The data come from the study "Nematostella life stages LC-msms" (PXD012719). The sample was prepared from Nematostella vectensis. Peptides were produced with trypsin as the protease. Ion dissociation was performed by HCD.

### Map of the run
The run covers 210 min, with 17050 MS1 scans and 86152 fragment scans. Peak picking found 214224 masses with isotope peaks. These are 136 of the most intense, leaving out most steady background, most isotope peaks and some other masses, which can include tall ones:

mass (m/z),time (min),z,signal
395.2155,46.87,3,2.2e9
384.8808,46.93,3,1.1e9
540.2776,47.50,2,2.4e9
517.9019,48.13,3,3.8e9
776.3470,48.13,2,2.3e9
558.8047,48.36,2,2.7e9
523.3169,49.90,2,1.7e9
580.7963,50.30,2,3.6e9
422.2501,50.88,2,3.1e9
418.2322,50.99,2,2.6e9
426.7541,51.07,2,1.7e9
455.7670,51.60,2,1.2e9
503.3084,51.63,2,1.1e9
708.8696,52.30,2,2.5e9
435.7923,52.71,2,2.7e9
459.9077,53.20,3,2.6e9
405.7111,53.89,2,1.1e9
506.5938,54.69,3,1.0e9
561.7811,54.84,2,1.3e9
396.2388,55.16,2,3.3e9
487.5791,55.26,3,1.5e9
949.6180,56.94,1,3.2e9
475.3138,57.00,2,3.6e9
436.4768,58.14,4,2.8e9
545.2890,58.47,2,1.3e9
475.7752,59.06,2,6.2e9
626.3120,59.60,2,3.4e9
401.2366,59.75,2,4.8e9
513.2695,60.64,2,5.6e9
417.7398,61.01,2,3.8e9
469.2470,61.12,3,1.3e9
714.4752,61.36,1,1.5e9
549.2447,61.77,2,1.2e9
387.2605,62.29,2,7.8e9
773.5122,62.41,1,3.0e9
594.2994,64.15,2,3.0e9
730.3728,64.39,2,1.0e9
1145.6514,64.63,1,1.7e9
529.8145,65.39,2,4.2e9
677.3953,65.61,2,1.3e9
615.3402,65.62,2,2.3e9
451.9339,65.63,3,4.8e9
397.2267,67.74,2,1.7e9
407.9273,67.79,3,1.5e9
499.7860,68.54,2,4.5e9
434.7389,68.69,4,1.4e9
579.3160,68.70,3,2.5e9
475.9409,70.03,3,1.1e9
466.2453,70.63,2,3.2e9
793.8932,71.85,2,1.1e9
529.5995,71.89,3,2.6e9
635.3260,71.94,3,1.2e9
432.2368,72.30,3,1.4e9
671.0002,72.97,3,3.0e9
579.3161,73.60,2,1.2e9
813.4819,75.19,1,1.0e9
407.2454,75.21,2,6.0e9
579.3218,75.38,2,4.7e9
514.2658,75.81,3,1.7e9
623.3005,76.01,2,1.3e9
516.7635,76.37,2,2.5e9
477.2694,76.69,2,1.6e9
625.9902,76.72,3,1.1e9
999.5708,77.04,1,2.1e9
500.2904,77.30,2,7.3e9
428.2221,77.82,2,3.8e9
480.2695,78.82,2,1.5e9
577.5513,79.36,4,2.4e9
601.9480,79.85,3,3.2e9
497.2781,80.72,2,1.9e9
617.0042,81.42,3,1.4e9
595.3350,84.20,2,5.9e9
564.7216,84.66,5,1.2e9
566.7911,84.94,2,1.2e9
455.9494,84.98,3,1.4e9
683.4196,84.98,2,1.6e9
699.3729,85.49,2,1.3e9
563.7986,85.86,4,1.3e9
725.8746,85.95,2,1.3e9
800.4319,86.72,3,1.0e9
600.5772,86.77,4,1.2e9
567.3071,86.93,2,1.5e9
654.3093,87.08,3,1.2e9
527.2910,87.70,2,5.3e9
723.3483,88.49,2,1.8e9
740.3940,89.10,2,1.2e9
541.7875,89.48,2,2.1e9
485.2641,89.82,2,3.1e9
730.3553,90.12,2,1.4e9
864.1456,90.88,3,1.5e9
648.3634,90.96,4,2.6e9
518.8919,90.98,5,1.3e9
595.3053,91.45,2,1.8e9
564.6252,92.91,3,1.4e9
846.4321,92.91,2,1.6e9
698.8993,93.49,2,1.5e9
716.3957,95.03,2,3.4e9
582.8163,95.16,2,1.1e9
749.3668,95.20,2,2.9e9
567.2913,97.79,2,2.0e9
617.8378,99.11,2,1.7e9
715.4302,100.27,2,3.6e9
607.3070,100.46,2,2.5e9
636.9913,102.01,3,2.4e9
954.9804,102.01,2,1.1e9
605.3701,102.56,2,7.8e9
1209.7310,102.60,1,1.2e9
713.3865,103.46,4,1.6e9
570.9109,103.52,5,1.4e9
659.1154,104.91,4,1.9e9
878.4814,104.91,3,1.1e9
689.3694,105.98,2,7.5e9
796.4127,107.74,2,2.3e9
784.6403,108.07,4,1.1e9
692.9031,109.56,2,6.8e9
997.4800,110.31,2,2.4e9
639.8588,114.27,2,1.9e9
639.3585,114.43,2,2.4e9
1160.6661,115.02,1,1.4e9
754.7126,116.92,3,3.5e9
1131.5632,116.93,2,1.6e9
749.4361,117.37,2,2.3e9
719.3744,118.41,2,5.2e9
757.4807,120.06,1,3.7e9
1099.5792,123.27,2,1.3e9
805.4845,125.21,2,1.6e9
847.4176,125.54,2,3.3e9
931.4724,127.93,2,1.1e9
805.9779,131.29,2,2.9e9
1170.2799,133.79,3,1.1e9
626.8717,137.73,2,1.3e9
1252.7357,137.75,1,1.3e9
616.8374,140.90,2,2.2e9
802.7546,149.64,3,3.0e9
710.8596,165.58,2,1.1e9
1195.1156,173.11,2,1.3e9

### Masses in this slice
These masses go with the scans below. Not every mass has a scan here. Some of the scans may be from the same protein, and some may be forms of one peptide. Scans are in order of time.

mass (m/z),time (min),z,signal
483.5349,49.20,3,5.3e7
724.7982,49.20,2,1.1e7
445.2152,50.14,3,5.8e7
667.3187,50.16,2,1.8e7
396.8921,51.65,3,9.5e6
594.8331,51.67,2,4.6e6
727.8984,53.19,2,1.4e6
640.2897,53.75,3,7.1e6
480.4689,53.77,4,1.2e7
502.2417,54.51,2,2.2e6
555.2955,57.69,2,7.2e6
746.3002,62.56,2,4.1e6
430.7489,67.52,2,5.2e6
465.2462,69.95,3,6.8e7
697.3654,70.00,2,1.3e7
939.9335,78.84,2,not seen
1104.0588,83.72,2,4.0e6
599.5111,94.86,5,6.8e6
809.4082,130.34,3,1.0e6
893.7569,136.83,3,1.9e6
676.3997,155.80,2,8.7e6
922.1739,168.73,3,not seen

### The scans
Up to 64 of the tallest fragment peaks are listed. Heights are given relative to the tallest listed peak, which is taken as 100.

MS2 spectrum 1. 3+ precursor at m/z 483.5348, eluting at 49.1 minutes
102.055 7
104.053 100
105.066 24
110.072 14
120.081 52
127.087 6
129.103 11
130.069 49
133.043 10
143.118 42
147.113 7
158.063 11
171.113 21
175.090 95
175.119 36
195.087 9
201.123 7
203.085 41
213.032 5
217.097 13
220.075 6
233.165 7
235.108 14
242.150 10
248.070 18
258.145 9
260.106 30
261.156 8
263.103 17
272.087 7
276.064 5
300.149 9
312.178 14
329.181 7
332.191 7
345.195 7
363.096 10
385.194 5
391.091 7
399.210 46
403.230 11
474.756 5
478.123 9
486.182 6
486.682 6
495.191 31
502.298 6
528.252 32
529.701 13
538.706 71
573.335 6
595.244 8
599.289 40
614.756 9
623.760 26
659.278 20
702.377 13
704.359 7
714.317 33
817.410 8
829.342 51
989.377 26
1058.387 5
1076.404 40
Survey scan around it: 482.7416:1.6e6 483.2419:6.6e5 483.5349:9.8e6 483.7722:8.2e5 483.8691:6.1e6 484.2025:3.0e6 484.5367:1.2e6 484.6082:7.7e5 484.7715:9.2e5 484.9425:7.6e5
Proposed peptide: MAGLSC(cam)DDAESHR, probability 0.99
Fragment ions:
104.05: imm(M)
175.09: a2
538.71: y9^2+
829.34: y7
399.21: y3
143.12: internal GL-28
203.09: b2
1076.40: y9
599.29: y5
175.12: y1
714.32: y6
528.25: y4
495.19: y8^2+
260.11: b3
989.38: y8
623.76: y11^2+
171.11: internal GL
659.28: y12^2+
248.07: internal SC(cam)
312.18: y2
110.07: imm(H)
529.70: y9-18^2+
363.10: internal SC(cam)D
242.15: internal AGL
133.04: imm(C(cam))
258.15: internal GLS
614.76: y11-18^2+
478.12: internal SC(cam)DD
300.15: y5^2+
595.24: y10^2+
329.18: internal AGLS
102.06: imm(E)
391.09: internal C(cam)DD
201.12: internal LS
486.68: y8-17^2+
486.18: y8-18^2+
220.08: internal SC(cam)-28
1058.39: y9-18
276.06: internal C(cam)D

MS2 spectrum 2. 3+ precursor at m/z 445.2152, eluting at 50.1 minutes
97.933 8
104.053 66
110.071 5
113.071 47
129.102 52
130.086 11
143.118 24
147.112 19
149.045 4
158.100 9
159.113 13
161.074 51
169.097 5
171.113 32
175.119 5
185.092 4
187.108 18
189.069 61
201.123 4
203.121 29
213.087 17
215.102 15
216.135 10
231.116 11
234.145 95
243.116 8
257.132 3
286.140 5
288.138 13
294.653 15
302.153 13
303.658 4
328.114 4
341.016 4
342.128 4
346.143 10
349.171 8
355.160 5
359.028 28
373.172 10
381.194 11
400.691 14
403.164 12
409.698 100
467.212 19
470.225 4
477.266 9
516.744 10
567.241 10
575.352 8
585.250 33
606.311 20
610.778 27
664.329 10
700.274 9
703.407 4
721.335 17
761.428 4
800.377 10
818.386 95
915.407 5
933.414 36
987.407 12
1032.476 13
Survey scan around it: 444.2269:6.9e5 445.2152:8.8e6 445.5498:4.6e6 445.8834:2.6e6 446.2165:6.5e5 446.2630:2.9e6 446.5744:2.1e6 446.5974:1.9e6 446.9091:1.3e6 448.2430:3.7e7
Proposed peptide: LGMVDPDEKDSK, probability 0.99
Fragment ions:
409.70: y7^2+
234.15: y2
818.39: y7
104.05: imm(M)
189.07: internal GM
129.10: y1-18
161.07: internal GM-28
933.41: y8
585.25: internal PDEKD
171.11: b2
203.12: internal MV-28
610.78: y11^2+
143.12: a2
606.31: y5
147.11: y1
467.21: y8^2+
187.11: internal VD-28
213.09: internal DP
721.34: y6
294.65: y5-18^2+
215.10: internal VD
400.69: y7-18^2+
302.15: b3
288.14: internal GMV
1032.48: y9
403.16: internal GMVD
130.09: y1-17
231.12: internal MV
216.14: y2-18
373.17: internal DEK
516.74: y9^2+
346.14: internal MVD
800.38: y7-18
477.27: y4
349.17: y3
355.16: internal DEK-18
915.41: y8-18
185.09: internal DP-28
328.11: internal DPD
342.13: internal PDE
470.23: internal PDEK
303.66: y5^2+

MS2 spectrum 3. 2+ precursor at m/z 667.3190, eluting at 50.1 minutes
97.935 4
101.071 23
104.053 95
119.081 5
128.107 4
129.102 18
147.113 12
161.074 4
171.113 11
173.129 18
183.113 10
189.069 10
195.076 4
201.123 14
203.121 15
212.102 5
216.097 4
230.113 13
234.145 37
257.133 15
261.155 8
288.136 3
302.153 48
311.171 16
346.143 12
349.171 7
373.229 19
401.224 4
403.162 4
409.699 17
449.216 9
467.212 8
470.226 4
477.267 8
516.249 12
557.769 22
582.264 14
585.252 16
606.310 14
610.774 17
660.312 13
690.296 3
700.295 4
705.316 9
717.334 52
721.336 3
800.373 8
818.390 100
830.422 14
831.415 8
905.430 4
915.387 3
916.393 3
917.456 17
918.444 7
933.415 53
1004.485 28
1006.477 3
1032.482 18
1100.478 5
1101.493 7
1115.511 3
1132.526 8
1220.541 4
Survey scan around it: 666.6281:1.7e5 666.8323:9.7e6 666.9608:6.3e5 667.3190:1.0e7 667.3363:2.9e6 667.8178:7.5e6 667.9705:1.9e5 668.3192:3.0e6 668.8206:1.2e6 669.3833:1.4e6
Same neutral mass as scan 2, at another charge and at about the same time. Shared peaks include scan 2's y5, y6, y7, y7^2+, y8, y8^2+, y9 and y11^2+.
Proposed peptide: LGMVDPDEKDSK, probability 0.99
Fragment ions:
818.39: y7
104.05: imm(M)
933.42: y8
302.15: b3
234.15: y2
373.23: a4
129.10: y1-18
1032.48: y9
409.70: y7^2+
610.77: y11^2+
585.25: internal PDEKD
606.31: y5
582.26: y10^2+
346.14: internal MVD
147.11: y1
516.25: b5
171.11: b2
189.07: internal GM
477.27: y4
800.37: y7-18
467.21: y8^2+
349.17: y3
1220.54: y11
161.07: internal GM-28
403.16: internal GMVD
401.22: b4
470.23: internal PDEK
721.34: y6
288.14: internal GMV
916.39: y8-17

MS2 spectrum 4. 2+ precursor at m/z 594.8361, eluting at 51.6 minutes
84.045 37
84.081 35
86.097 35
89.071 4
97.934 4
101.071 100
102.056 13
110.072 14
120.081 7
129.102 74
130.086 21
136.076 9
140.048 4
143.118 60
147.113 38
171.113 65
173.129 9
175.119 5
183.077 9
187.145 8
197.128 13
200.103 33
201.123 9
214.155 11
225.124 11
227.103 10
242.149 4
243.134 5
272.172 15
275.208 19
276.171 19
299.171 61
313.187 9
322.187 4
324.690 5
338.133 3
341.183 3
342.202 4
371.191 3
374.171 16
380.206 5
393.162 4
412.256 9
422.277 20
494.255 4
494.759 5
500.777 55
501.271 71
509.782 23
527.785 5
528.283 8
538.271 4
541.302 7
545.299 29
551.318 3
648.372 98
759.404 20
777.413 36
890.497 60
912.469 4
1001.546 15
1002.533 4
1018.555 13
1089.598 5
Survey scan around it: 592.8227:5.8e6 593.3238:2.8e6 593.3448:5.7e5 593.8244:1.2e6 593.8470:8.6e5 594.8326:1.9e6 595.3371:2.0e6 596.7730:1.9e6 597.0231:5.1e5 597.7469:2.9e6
Proposed peptide: VAQLEPEFKK, probability 0.99
Fragment ions:
101.07: imm(Q)
648.37: y5
129.10: y1-18
501.27: y8-17^2+
171.11: b2
299.17: b3
143.12: a2
890.50: y7
500.78: y8-18^2+
147.11: y1
84.05: imm(E-18)
777.41: y6
86.10: imm(L/I)
84.08: imm(K-17)
200.10: internal AQ
545.30: y9^2+
509.78: y8^2+
130.09: y1-17
759.40: y6-18
422.28: y3
275.21: y2
276.17: internal FK
374.17: internal PEF
102.06: imm(E)
1018.56: y8
225.12: internal LE-18
214.16: internal QL-28
227.10: internal EP
313.19: internal AQL
412.26: b4
541.30: b5
120.08: imm(F)
324.69: y5^2+
243.13: internal LE
1089.60: y9
380.21: y6-18^2+
242.15: internal QL
551.32: y4
371.19: internal QLE

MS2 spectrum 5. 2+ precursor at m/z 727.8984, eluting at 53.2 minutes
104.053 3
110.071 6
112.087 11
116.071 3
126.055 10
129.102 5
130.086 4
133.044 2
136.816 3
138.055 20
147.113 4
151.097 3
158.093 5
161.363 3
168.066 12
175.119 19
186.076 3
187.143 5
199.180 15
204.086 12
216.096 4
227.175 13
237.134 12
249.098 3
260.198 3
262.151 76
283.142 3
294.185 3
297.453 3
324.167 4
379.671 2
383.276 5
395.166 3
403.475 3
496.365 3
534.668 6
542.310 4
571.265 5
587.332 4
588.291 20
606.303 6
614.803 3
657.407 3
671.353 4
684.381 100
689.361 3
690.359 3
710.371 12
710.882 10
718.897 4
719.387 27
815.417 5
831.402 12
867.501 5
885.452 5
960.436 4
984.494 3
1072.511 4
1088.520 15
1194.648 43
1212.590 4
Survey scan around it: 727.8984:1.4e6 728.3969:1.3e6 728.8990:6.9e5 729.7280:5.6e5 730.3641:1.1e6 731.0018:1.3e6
Proposed peptide: LLRQENLPANMR, probability 0.99
Fragment ions:
719.39: precursor-17^2+
588.29: y5
175.12: y1
199.18: a2
227.18: b2
112.09: imm(R-17)
606.30: y10-17^2+
867.50: b7
158.09: y1-17
815.42: y7
383.28: b3
571.27: y5-17
718.90: precursor-18^2+
1072.51: y9
671.35: y11^2+
104.05: imm(M)

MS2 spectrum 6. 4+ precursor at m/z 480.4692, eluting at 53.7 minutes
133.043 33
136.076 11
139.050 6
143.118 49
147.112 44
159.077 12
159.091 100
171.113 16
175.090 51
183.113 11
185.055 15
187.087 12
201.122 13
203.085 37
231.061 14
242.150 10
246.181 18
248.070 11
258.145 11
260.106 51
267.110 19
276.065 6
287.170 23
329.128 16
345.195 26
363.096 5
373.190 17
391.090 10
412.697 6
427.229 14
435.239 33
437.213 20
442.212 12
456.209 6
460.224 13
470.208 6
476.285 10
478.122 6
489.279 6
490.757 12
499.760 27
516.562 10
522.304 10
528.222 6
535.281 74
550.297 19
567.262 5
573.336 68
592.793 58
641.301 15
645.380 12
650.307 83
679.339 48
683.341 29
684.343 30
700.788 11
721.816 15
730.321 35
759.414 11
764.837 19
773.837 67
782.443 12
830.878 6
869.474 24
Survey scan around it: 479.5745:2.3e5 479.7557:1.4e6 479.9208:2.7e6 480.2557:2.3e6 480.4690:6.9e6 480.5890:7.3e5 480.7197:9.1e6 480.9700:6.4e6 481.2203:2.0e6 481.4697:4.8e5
Relative to scan 1, this peptide measures about 470.27 Da heavier. The peaks in common include scan 1's b2 and b3. Moved by the same mass, divided by the ion's charge: that scan's y1 to 645.38 (y5 here), y2 to 782.44 (y6 here), y3 to 869.47 (y7 here), y5^2+ to 535.28 (y9^2+ here), y8^2+ to 730.32 (y12^2+ here).
Proposed peptide: MAGLSC(cam)DDAESHRGWVK, probability 0.99
Fragment ions:
159.09: imm(W)
650.31: y11^2+
535.28: y9^2+
773.84: y13^2+
592.79: y10^2+
260.11: b3
175.09: a2
143.12: internal GL-28
147.11: y1
203.09: b2
730.32: y12^2+
133.04: imm(C(cam))
435.24: y7^2+
499.76: y8^2+
345.20: a4
869.47: y7
764.84: y13-18^2+
246.18: y2
373.19: b4
171.11: internal GL
641.30: y11-18^2+
721.82: y12-17^2+
231.06: internal DD
201.12: internal LS
460.22: b5
645.38: y5
782.44: y6
442.21: b5-18
490.76: y8-18^2+
248.07: internal SC(cam)
183.11: internal LS-18
258.15: internal GLS
391.09: internal C(cam)DD
242.15: internal AGL
276.07: internal C(cam)D
489.28: y4
478.12: internal SC(cam)DD
363.10: internal SC(cam)D

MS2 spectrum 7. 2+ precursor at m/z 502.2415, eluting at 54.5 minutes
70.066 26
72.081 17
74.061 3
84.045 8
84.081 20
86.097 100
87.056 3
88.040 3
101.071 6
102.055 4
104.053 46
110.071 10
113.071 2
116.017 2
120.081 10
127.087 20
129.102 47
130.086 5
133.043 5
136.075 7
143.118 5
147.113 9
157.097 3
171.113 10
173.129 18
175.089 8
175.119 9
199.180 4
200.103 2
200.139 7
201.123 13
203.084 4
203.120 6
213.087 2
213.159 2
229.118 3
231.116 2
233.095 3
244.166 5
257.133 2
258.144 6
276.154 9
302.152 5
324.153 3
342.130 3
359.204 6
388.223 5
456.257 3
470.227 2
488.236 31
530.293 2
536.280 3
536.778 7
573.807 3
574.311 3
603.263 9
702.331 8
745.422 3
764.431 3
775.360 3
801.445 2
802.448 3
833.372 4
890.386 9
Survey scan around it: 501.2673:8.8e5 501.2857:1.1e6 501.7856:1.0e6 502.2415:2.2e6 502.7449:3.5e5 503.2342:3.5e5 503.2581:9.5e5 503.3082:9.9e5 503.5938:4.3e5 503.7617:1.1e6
Compared with scan 3, this peptide measures about 330.15 Da lighter. Recurring here: scan 3's b2, b3 and y1. Moved by the same mass: scan 3's y5 to 276.15 (y2 here), y7 to 488.24 (y4 here), y8 to 603.26 (y5 here), y9 to 702.33 (y6 here), y11 to 890.39 (y8 here).
Proposed peptide: LGMVDPDEK, probability 0.99
Fragment ions:
86.10: imm(L/I)
129.10: y1-18
104.05: imm(M)
488.24: y4
70.07: imm(P)
84.08: imm(K-17)
72.08: imm(V)
171.11: b2
603.26: y5
147.11: y1
890.39: y8
276.15: y2
702.33: y6
84.05: imm(E-18)
203.12: internal MV-28
258.14: y2-18
143.12: a2
130.09: y1-17
302.15: b3
833.37: y7
102.06: imm(E)
88.04: imm(D)
342.13: internal PDE
470.23: y4-18
213.09: internal DP
231.12: internal MV

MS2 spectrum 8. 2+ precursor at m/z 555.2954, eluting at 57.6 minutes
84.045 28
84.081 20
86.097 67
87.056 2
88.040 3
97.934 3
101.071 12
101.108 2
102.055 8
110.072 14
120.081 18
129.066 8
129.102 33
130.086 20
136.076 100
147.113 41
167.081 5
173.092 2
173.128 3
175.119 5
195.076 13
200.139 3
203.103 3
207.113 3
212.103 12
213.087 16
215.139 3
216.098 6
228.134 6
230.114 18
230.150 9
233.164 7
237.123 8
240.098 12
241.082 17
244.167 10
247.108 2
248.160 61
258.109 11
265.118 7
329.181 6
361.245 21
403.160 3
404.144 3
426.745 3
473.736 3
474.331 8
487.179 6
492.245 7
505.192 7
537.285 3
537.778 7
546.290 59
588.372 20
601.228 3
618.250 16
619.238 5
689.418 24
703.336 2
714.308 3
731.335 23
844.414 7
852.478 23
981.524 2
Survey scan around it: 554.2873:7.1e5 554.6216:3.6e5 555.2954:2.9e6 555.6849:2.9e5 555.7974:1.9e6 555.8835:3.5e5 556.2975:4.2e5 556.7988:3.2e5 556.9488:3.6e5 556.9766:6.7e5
Proposed peptide: QEYTNIITK, probability 0.99
Fragment ions:
136.08: imm(Y)
86.10: imm(L/I)
248.16: y2
546.29: precursor-18^2+
147.11: y1
129.10: y1-18
84.05: imm(E-18)
689.42: y6
731.34: b6-18
852.48: y7
361.25: y3
588.37: y5
84.08: imm(K-17)
130.09: y1-17
230.11: a2
241.08: b2-17
618.25: b5-18
101.07: a1
240.10: b2-18
258.11: b2
230.15: y2-18
237.12: internal YT-28
474.33: y4
102.06: imm(E)
265.12: internal YT
492.25: internal YTNI
844.41: b7-18
505.19: b4-17
228.13: internal NI
216.10: internal TN
329.18: internal TNI
619.24: b5-17
215.14: internal IT
403.16: b3-18
426.75: y7^2+
200.14: internal NI-28
404.14: b3-17
101.11: imm(K)
247.11: internal YT-18
981.52: y8
87.06: imm(N)

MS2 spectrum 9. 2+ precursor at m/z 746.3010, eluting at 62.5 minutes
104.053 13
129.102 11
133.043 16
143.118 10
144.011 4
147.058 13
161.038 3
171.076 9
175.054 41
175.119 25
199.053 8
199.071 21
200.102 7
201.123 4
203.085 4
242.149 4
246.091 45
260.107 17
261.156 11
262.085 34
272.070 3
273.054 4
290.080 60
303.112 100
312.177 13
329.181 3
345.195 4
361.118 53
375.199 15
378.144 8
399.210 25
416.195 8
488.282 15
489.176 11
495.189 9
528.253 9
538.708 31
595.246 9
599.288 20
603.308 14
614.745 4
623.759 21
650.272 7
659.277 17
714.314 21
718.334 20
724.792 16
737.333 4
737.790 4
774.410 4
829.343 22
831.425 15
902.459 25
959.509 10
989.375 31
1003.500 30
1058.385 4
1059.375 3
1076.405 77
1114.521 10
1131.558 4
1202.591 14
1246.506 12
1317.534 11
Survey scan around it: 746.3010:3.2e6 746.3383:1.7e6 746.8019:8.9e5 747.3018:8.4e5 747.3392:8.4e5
Against scan 1, the neutral mass is about 43.00 Da heavier. Shared peaks include scan 1's y7, y8, y8^2+, y9, y9^2+, y10^2+, y11^2+ and y12^2+. Moved by the same mass: scan 1's b2 to 246.09, b3 to 303.11.
Proposed peptide: (carb)-MAGLSC(cam)DDAESHR, probability 0.90
Fragment ions:
303.11: b3
1076.41: y9
246.09: b2
175.05: b1
989.38: y8
538.71: y9^2+
399.21: y3
175.12: y1
829.34: y7
623.76: y11^2+
714.31: y6
599.29: y5
659.28: y12^2+
133.04: imm(C(cam))
104.05: imm(M)
312.18: y2
147.06: a1
1246.51: y11
595.25: y10^2+
495.19: y8^2+
528.25: y4
416.20: b4
650.27: y12-18^2+
1058.39: y9-18
737.79: precursor-17^2+
242.15: internal AGL
201.12: internal LS
329.18: internal AGLS
1059.38: y9-17

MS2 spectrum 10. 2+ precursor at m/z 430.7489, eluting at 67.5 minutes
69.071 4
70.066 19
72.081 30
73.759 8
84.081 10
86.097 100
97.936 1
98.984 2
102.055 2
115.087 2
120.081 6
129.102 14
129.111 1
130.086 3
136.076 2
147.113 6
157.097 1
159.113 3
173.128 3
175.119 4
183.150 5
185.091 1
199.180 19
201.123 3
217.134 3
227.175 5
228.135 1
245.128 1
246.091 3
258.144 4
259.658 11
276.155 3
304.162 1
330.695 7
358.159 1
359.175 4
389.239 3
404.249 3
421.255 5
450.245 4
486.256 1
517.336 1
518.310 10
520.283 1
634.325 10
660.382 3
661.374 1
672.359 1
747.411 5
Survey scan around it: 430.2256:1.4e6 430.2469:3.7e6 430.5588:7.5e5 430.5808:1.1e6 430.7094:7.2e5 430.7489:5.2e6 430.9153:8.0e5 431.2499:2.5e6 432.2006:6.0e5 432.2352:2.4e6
Proposed peptide: ILNMLEK, probability 0.99
Fragment ions:
86.10: imm(L/I)
199.18: a2
129.10: y1-18
634.33: y5
84.08: imm(K-17)
147.11: y1
747.41: y6
227.18: b2
359.18: internal LNM
258.14: y2-18
276.16: y2
130.09: y1-17
246.09: internal NM
389.24: y3
102.06: imm(E)
228.14: internal LN
520.28: y4

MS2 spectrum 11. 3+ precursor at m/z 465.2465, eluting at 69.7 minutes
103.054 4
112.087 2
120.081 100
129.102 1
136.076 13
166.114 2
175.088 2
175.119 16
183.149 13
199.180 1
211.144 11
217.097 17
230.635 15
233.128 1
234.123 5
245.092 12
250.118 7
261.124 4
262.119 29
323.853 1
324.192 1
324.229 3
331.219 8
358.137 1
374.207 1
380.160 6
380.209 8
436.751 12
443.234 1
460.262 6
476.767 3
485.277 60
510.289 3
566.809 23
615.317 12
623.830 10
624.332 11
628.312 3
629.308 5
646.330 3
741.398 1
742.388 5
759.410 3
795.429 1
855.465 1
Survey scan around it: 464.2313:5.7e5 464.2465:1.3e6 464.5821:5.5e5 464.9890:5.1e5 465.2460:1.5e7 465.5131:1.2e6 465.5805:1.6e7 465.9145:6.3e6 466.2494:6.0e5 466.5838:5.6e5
Proposed peptide: FNYPIIADERR, probability 0.99
Fragment ions:
120.08: imm(F)
485.28: y8^2+
262.12: b2
566.81: y9^2+
175.12: y1
230.64: y3^2+
136.08: imm(Y)
183.15: internal PI-28
436.75: y7^2+
615.32: y10-17^2+
245.09: b2-17
624.33: y10^2+ iso1
211.14: internal PI
623.83: y10^2+
331.22: y2
380.21: y6^2+
460.26: y3
742.39: y6-17
234.12: a2
261.12: internal YP
628.31: y5-18
759.41: y6
476.77: y8-17^2+
324.23: internal PII
646.33: y5
510.29: internal PIIAD
166.11: y2^2+
112.09: imm(R-17)
855.47: y7-17
741.40: y6-18
443.23: y3-17
233.13: internal YP-28
374.21: internal YPI
323.85: y8^3+

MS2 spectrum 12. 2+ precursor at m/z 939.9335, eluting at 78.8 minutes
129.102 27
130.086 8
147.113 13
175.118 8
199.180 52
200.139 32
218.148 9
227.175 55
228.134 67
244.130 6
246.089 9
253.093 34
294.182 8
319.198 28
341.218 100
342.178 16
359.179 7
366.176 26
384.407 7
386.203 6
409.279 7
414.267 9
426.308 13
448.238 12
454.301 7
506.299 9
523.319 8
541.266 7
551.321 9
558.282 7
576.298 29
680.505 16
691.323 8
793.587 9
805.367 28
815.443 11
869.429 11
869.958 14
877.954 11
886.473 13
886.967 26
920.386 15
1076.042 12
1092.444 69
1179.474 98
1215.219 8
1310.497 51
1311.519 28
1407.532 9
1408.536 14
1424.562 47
Proposed peptide: LLNLNMSGDDNDQETAK selected as M+1, probability 0.99
Fragment ions:
341.22: b3
1179.47: y11
1092.44: y10
228.13: internal LN
227.18: b2
199.18: a2
1310.50: y12
1424.56: y13
200.14: y2-18
576.30: y5
319.20: y3
805.37: y7
129.10: y1-18
342.18: internal NLN
920.39: y8
1408.54: y13-17 iso1
147.11: y1
426.31: a4
448.24: y4
218.15: y2
246.09: internal NM
1407.53: y13-17
551.32: b5-17
691.32: y6
130.09: y1-17
454.30: b4
558.28: y5-18

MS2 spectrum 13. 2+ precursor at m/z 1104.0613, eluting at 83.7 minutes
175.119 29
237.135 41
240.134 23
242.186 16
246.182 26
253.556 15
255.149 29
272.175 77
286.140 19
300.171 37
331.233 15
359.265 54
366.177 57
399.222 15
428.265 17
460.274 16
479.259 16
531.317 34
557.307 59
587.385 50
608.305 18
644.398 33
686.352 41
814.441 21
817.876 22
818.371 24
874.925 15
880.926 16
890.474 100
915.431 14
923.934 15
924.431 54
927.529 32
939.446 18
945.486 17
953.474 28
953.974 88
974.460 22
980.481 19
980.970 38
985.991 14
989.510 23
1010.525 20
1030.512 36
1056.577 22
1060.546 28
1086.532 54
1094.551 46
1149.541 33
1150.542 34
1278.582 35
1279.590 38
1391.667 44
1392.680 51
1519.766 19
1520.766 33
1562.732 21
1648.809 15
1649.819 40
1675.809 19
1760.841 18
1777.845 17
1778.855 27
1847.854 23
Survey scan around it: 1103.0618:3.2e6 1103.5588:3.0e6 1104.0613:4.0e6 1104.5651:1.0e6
Proposed peptide: VHELEMDQSEHSIVIEALK, probability 0.90
Fragment ions:
366.18: b3
237.14: b2
818.37: b14^2+ iso1
974.46: b17^2+
817.88: b14^2+
608.31: b5
460.27: y4
242.19: y2-18
479.26: b4
331.23: y3
985.99: y17^2+

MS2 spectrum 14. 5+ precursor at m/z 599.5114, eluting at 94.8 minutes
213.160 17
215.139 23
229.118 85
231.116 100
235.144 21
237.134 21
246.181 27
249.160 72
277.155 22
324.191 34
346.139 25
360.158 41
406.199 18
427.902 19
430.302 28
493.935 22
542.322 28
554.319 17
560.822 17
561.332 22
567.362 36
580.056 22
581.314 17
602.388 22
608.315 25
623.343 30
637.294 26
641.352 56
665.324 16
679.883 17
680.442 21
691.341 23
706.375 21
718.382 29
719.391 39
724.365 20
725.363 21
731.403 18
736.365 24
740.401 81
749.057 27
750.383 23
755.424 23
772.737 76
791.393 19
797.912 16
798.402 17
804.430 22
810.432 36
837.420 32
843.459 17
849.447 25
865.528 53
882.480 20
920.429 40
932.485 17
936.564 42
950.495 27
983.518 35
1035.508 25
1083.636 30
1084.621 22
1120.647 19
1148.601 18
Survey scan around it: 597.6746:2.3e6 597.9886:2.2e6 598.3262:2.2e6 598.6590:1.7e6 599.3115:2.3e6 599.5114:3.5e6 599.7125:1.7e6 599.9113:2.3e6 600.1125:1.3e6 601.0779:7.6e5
Proposed peptide: VHELEMDQSEHSIVIEALKEVDASRK selected as M+1, probability 0.60; anything else, probability 0.40
Fragment ions:
623.34: y11^2+
804.43: y7
237.13: b2
679.88: y12^2+

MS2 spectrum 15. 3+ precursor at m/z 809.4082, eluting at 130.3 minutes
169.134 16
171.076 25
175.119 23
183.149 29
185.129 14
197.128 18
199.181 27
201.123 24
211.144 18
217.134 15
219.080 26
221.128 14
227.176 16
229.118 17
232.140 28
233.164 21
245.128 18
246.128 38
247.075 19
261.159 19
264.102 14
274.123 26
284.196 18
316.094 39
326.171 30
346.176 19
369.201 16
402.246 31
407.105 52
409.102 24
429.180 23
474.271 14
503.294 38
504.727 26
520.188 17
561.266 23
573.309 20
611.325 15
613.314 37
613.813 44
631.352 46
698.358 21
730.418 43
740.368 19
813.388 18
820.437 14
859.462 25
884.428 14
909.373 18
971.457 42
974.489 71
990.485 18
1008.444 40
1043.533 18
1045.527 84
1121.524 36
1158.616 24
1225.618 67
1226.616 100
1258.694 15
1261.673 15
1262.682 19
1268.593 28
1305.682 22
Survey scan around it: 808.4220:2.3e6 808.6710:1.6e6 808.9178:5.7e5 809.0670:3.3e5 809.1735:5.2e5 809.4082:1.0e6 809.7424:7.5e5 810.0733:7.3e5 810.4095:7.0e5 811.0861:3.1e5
Proposed peptide: DLC(cam)DKYNVLFIADEVQTGLGR, probability 0.99
Fragment ions:
1045.53: y10
974.49: y9
631.35: y6
730.42: y7
1008.44: b8
503.29: y5
1121.52: b9
402.25: y4
232.14: y2
1268.59: b10
504.73: b8^2+
859.46: y8
1158.62: y11
201.12: a2
561.27: b9^2+
175.12: y1
1305.68: y12
909.37: b7
229.12: b2
474.27: internal NVLF

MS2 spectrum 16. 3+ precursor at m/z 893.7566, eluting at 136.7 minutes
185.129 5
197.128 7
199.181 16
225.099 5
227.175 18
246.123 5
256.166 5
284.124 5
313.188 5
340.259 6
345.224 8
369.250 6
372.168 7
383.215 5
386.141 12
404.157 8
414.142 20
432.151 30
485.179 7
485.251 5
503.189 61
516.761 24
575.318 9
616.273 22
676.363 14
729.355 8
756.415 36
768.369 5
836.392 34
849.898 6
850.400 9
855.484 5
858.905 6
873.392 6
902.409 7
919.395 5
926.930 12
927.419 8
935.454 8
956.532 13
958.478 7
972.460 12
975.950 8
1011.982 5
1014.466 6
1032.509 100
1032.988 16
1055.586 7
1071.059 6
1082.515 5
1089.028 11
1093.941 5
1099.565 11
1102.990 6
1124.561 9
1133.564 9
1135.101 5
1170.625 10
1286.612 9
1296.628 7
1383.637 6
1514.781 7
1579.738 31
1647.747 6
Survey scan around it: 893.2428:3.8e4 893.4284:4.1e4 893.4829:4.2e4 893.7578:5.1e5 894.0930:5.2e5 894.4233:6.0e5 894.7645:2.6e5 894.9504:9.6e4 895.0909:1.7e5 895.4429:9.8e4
Proposed peptide: (carb)-DSWAILFSHPADYTPVC(cam)TTELGR, probability 0.75; anything else, probability 0.25
Fragment ions:
1032.51: y9
503.19: b4
836.39: y7
1579.74: y14
432.15: b3
516.76: y9^2+
616.27: b5
414.14: b3-18
227.18: internal IL
199.18: internal IL-28
676.36: y6
1089.03: y19^2+
1133.56: y10
850.40: y15-17^2+
1124.56: y20^2+
575.32: y5
729.36: b6
975.95: y17^2+
345.22: y3
935.45: y8
404.16: a3
372.17: internal FSH
197.13: internal PV
1296.63: y11
485.18: b4-18
849.90: y15-18^2+
1647.75: b14
858.91: y15^2+
1383.64: b12
1082.52: b9-18
284.12: internal PAD
485.25: internal LFSH
185.13: internal AI
225.10: internal SH

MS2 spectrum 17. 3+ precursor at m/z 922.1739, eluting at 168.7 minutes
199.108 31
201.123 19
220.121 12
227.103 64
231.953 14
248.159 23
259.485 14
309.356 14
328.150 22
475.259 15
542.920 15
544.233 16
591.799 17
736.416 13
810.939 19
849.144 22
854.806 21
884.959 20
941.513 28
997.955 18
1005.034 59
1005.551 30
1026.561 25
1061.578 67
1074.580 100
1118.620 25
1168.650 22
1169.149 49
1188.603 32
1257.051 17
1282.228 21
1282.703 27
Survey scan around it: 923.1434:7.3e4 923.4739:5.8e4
Proposed peptide: LSPETILQLFNQLRQEYTNIITK selected as M+2, probability 0.85; anything else, probability 0.15
Fragment ions:
1061.58: y17^2+
1005.03: y16^2+
1169.15: y19^2+ iso1
248.16: y2
328.15: internal PET
1168.65: y19^2+
201.12: b2
810.94: y13^2+
736.42: b7-18

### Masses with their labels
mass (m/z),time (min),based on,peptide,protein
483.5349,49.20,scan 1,MAGLSC(cam)DDAESHR,Thioredoxin domain-containing protein (A7RMT9)
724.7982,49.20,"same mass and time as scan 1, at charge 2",MAGLSC(cam)DDAESHR,Thioredoxin domain-containing protein (A7RMT9)
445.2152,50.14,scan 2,LGMVDPDEKDSK,Thioredoxin domain-containing protein (A7RMT9)
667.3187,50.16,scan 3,LGMVDPDEKDSK,Thioredoxin domain-containing protein (A7RMT9)
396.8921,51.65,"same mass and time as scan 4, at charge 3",VAQLEPEFKK,Thioredoxin domain-containing protein (A7RMT9)
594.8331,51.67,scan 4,VAQLEPEFKK,Thioredoxin domain-containing protein (A7RMT9)
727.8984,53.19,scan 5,LLRQENLPANMR,rRNA-processing protein EFG1 (A7T1E9)
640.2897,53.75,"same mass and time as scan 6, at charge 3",MAGLSC(cam)DDAESHRGWVK,Thioredoxin domain-containing protein (A7RMT9)
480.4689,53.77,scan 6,MAGLSC(cam)DDAESHRGWVK,Thioredoxin domain-containing protein (A7RMT9)
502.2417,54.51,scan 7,LGMVDPDEK,Thioredoxin domain-containing protein (A7RMT9)
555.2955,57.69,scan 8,QEYTNIITK,Prefoldin subunit 2 (A7T6Q6)
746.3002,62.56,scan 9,(carb)-MAGLSC(cam)DDAESHR,Thioredoxin domain-containing protein (A7RMT9)
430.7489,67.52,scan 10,ILNMLEK,rRNA-processing protein EFG1 (A7T1E9)
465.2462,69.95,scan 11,FNYPIIADERR,Thioredoxin domain-containing protein (A7RMT9)
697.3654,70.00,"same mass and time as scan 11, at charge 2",FNYPIIADERR,Thioredoxin domain-containing protein (A7RMT9)
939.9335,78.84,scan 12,LLNLNMSGDDNDQETAK selected as M+1,rRNA-processing protein EFG1 (A7T1E9)
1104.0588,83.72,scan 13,VHELEMDQSEHSIVIEALK,Prefoldin subunit 2 (A7T6Q6)
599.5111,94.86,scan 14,VHELEMDQSEHSIVIEALKEVDASRK selected as M+1 (uncertain),"Prefoldin subunit 2 (A7T6Q6), if the peptide is right"
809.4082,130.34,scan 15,DLC(cam)DKYNVLFIADEVQTGLGR,Ornithine aminotransferase (A7RIC3)
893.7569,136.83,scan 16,(carb)-DSWAILFSHPADYTPVC(cam)TTELGR (uncertain),"Thioredoxin domain-containing protein (A7RMT9), if the peptide is right"
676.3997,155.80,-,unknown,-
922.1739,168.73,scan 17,LSPETILQLFNQLRQEYTNIITK selected as M+2,Prefoldin subunit 2 (A7T6Q6)

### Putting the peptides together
- Scans 1, 2, 3, 4, 6, 7, 9 and 11: 6 peptides of Thioredoxin domain-containing protein (NEMVEDRAFT_v1g234225, A7RMT9). These scans cover residues 51-60, 65-81, 97-107 and 113-124 of its 224 residues. Scan 16 may belong here too.
- Scans 5, 10 and 12: 3 peptides of rRNA-processing protein EFG1 (NEMVEDRAFT_v1g248502, A7T1E9). These scans cover residues 38-49, 55-61 and 268-284 of its 366 residues.
- Scans 8, 13 and 17: 3 peptides of Prefoldin subunit 2 (NEMVEDRAFT_v1g148111, A7T6Q6). These scans cover residues 16-57 of its 89 residues. Scan 14 may belong here too.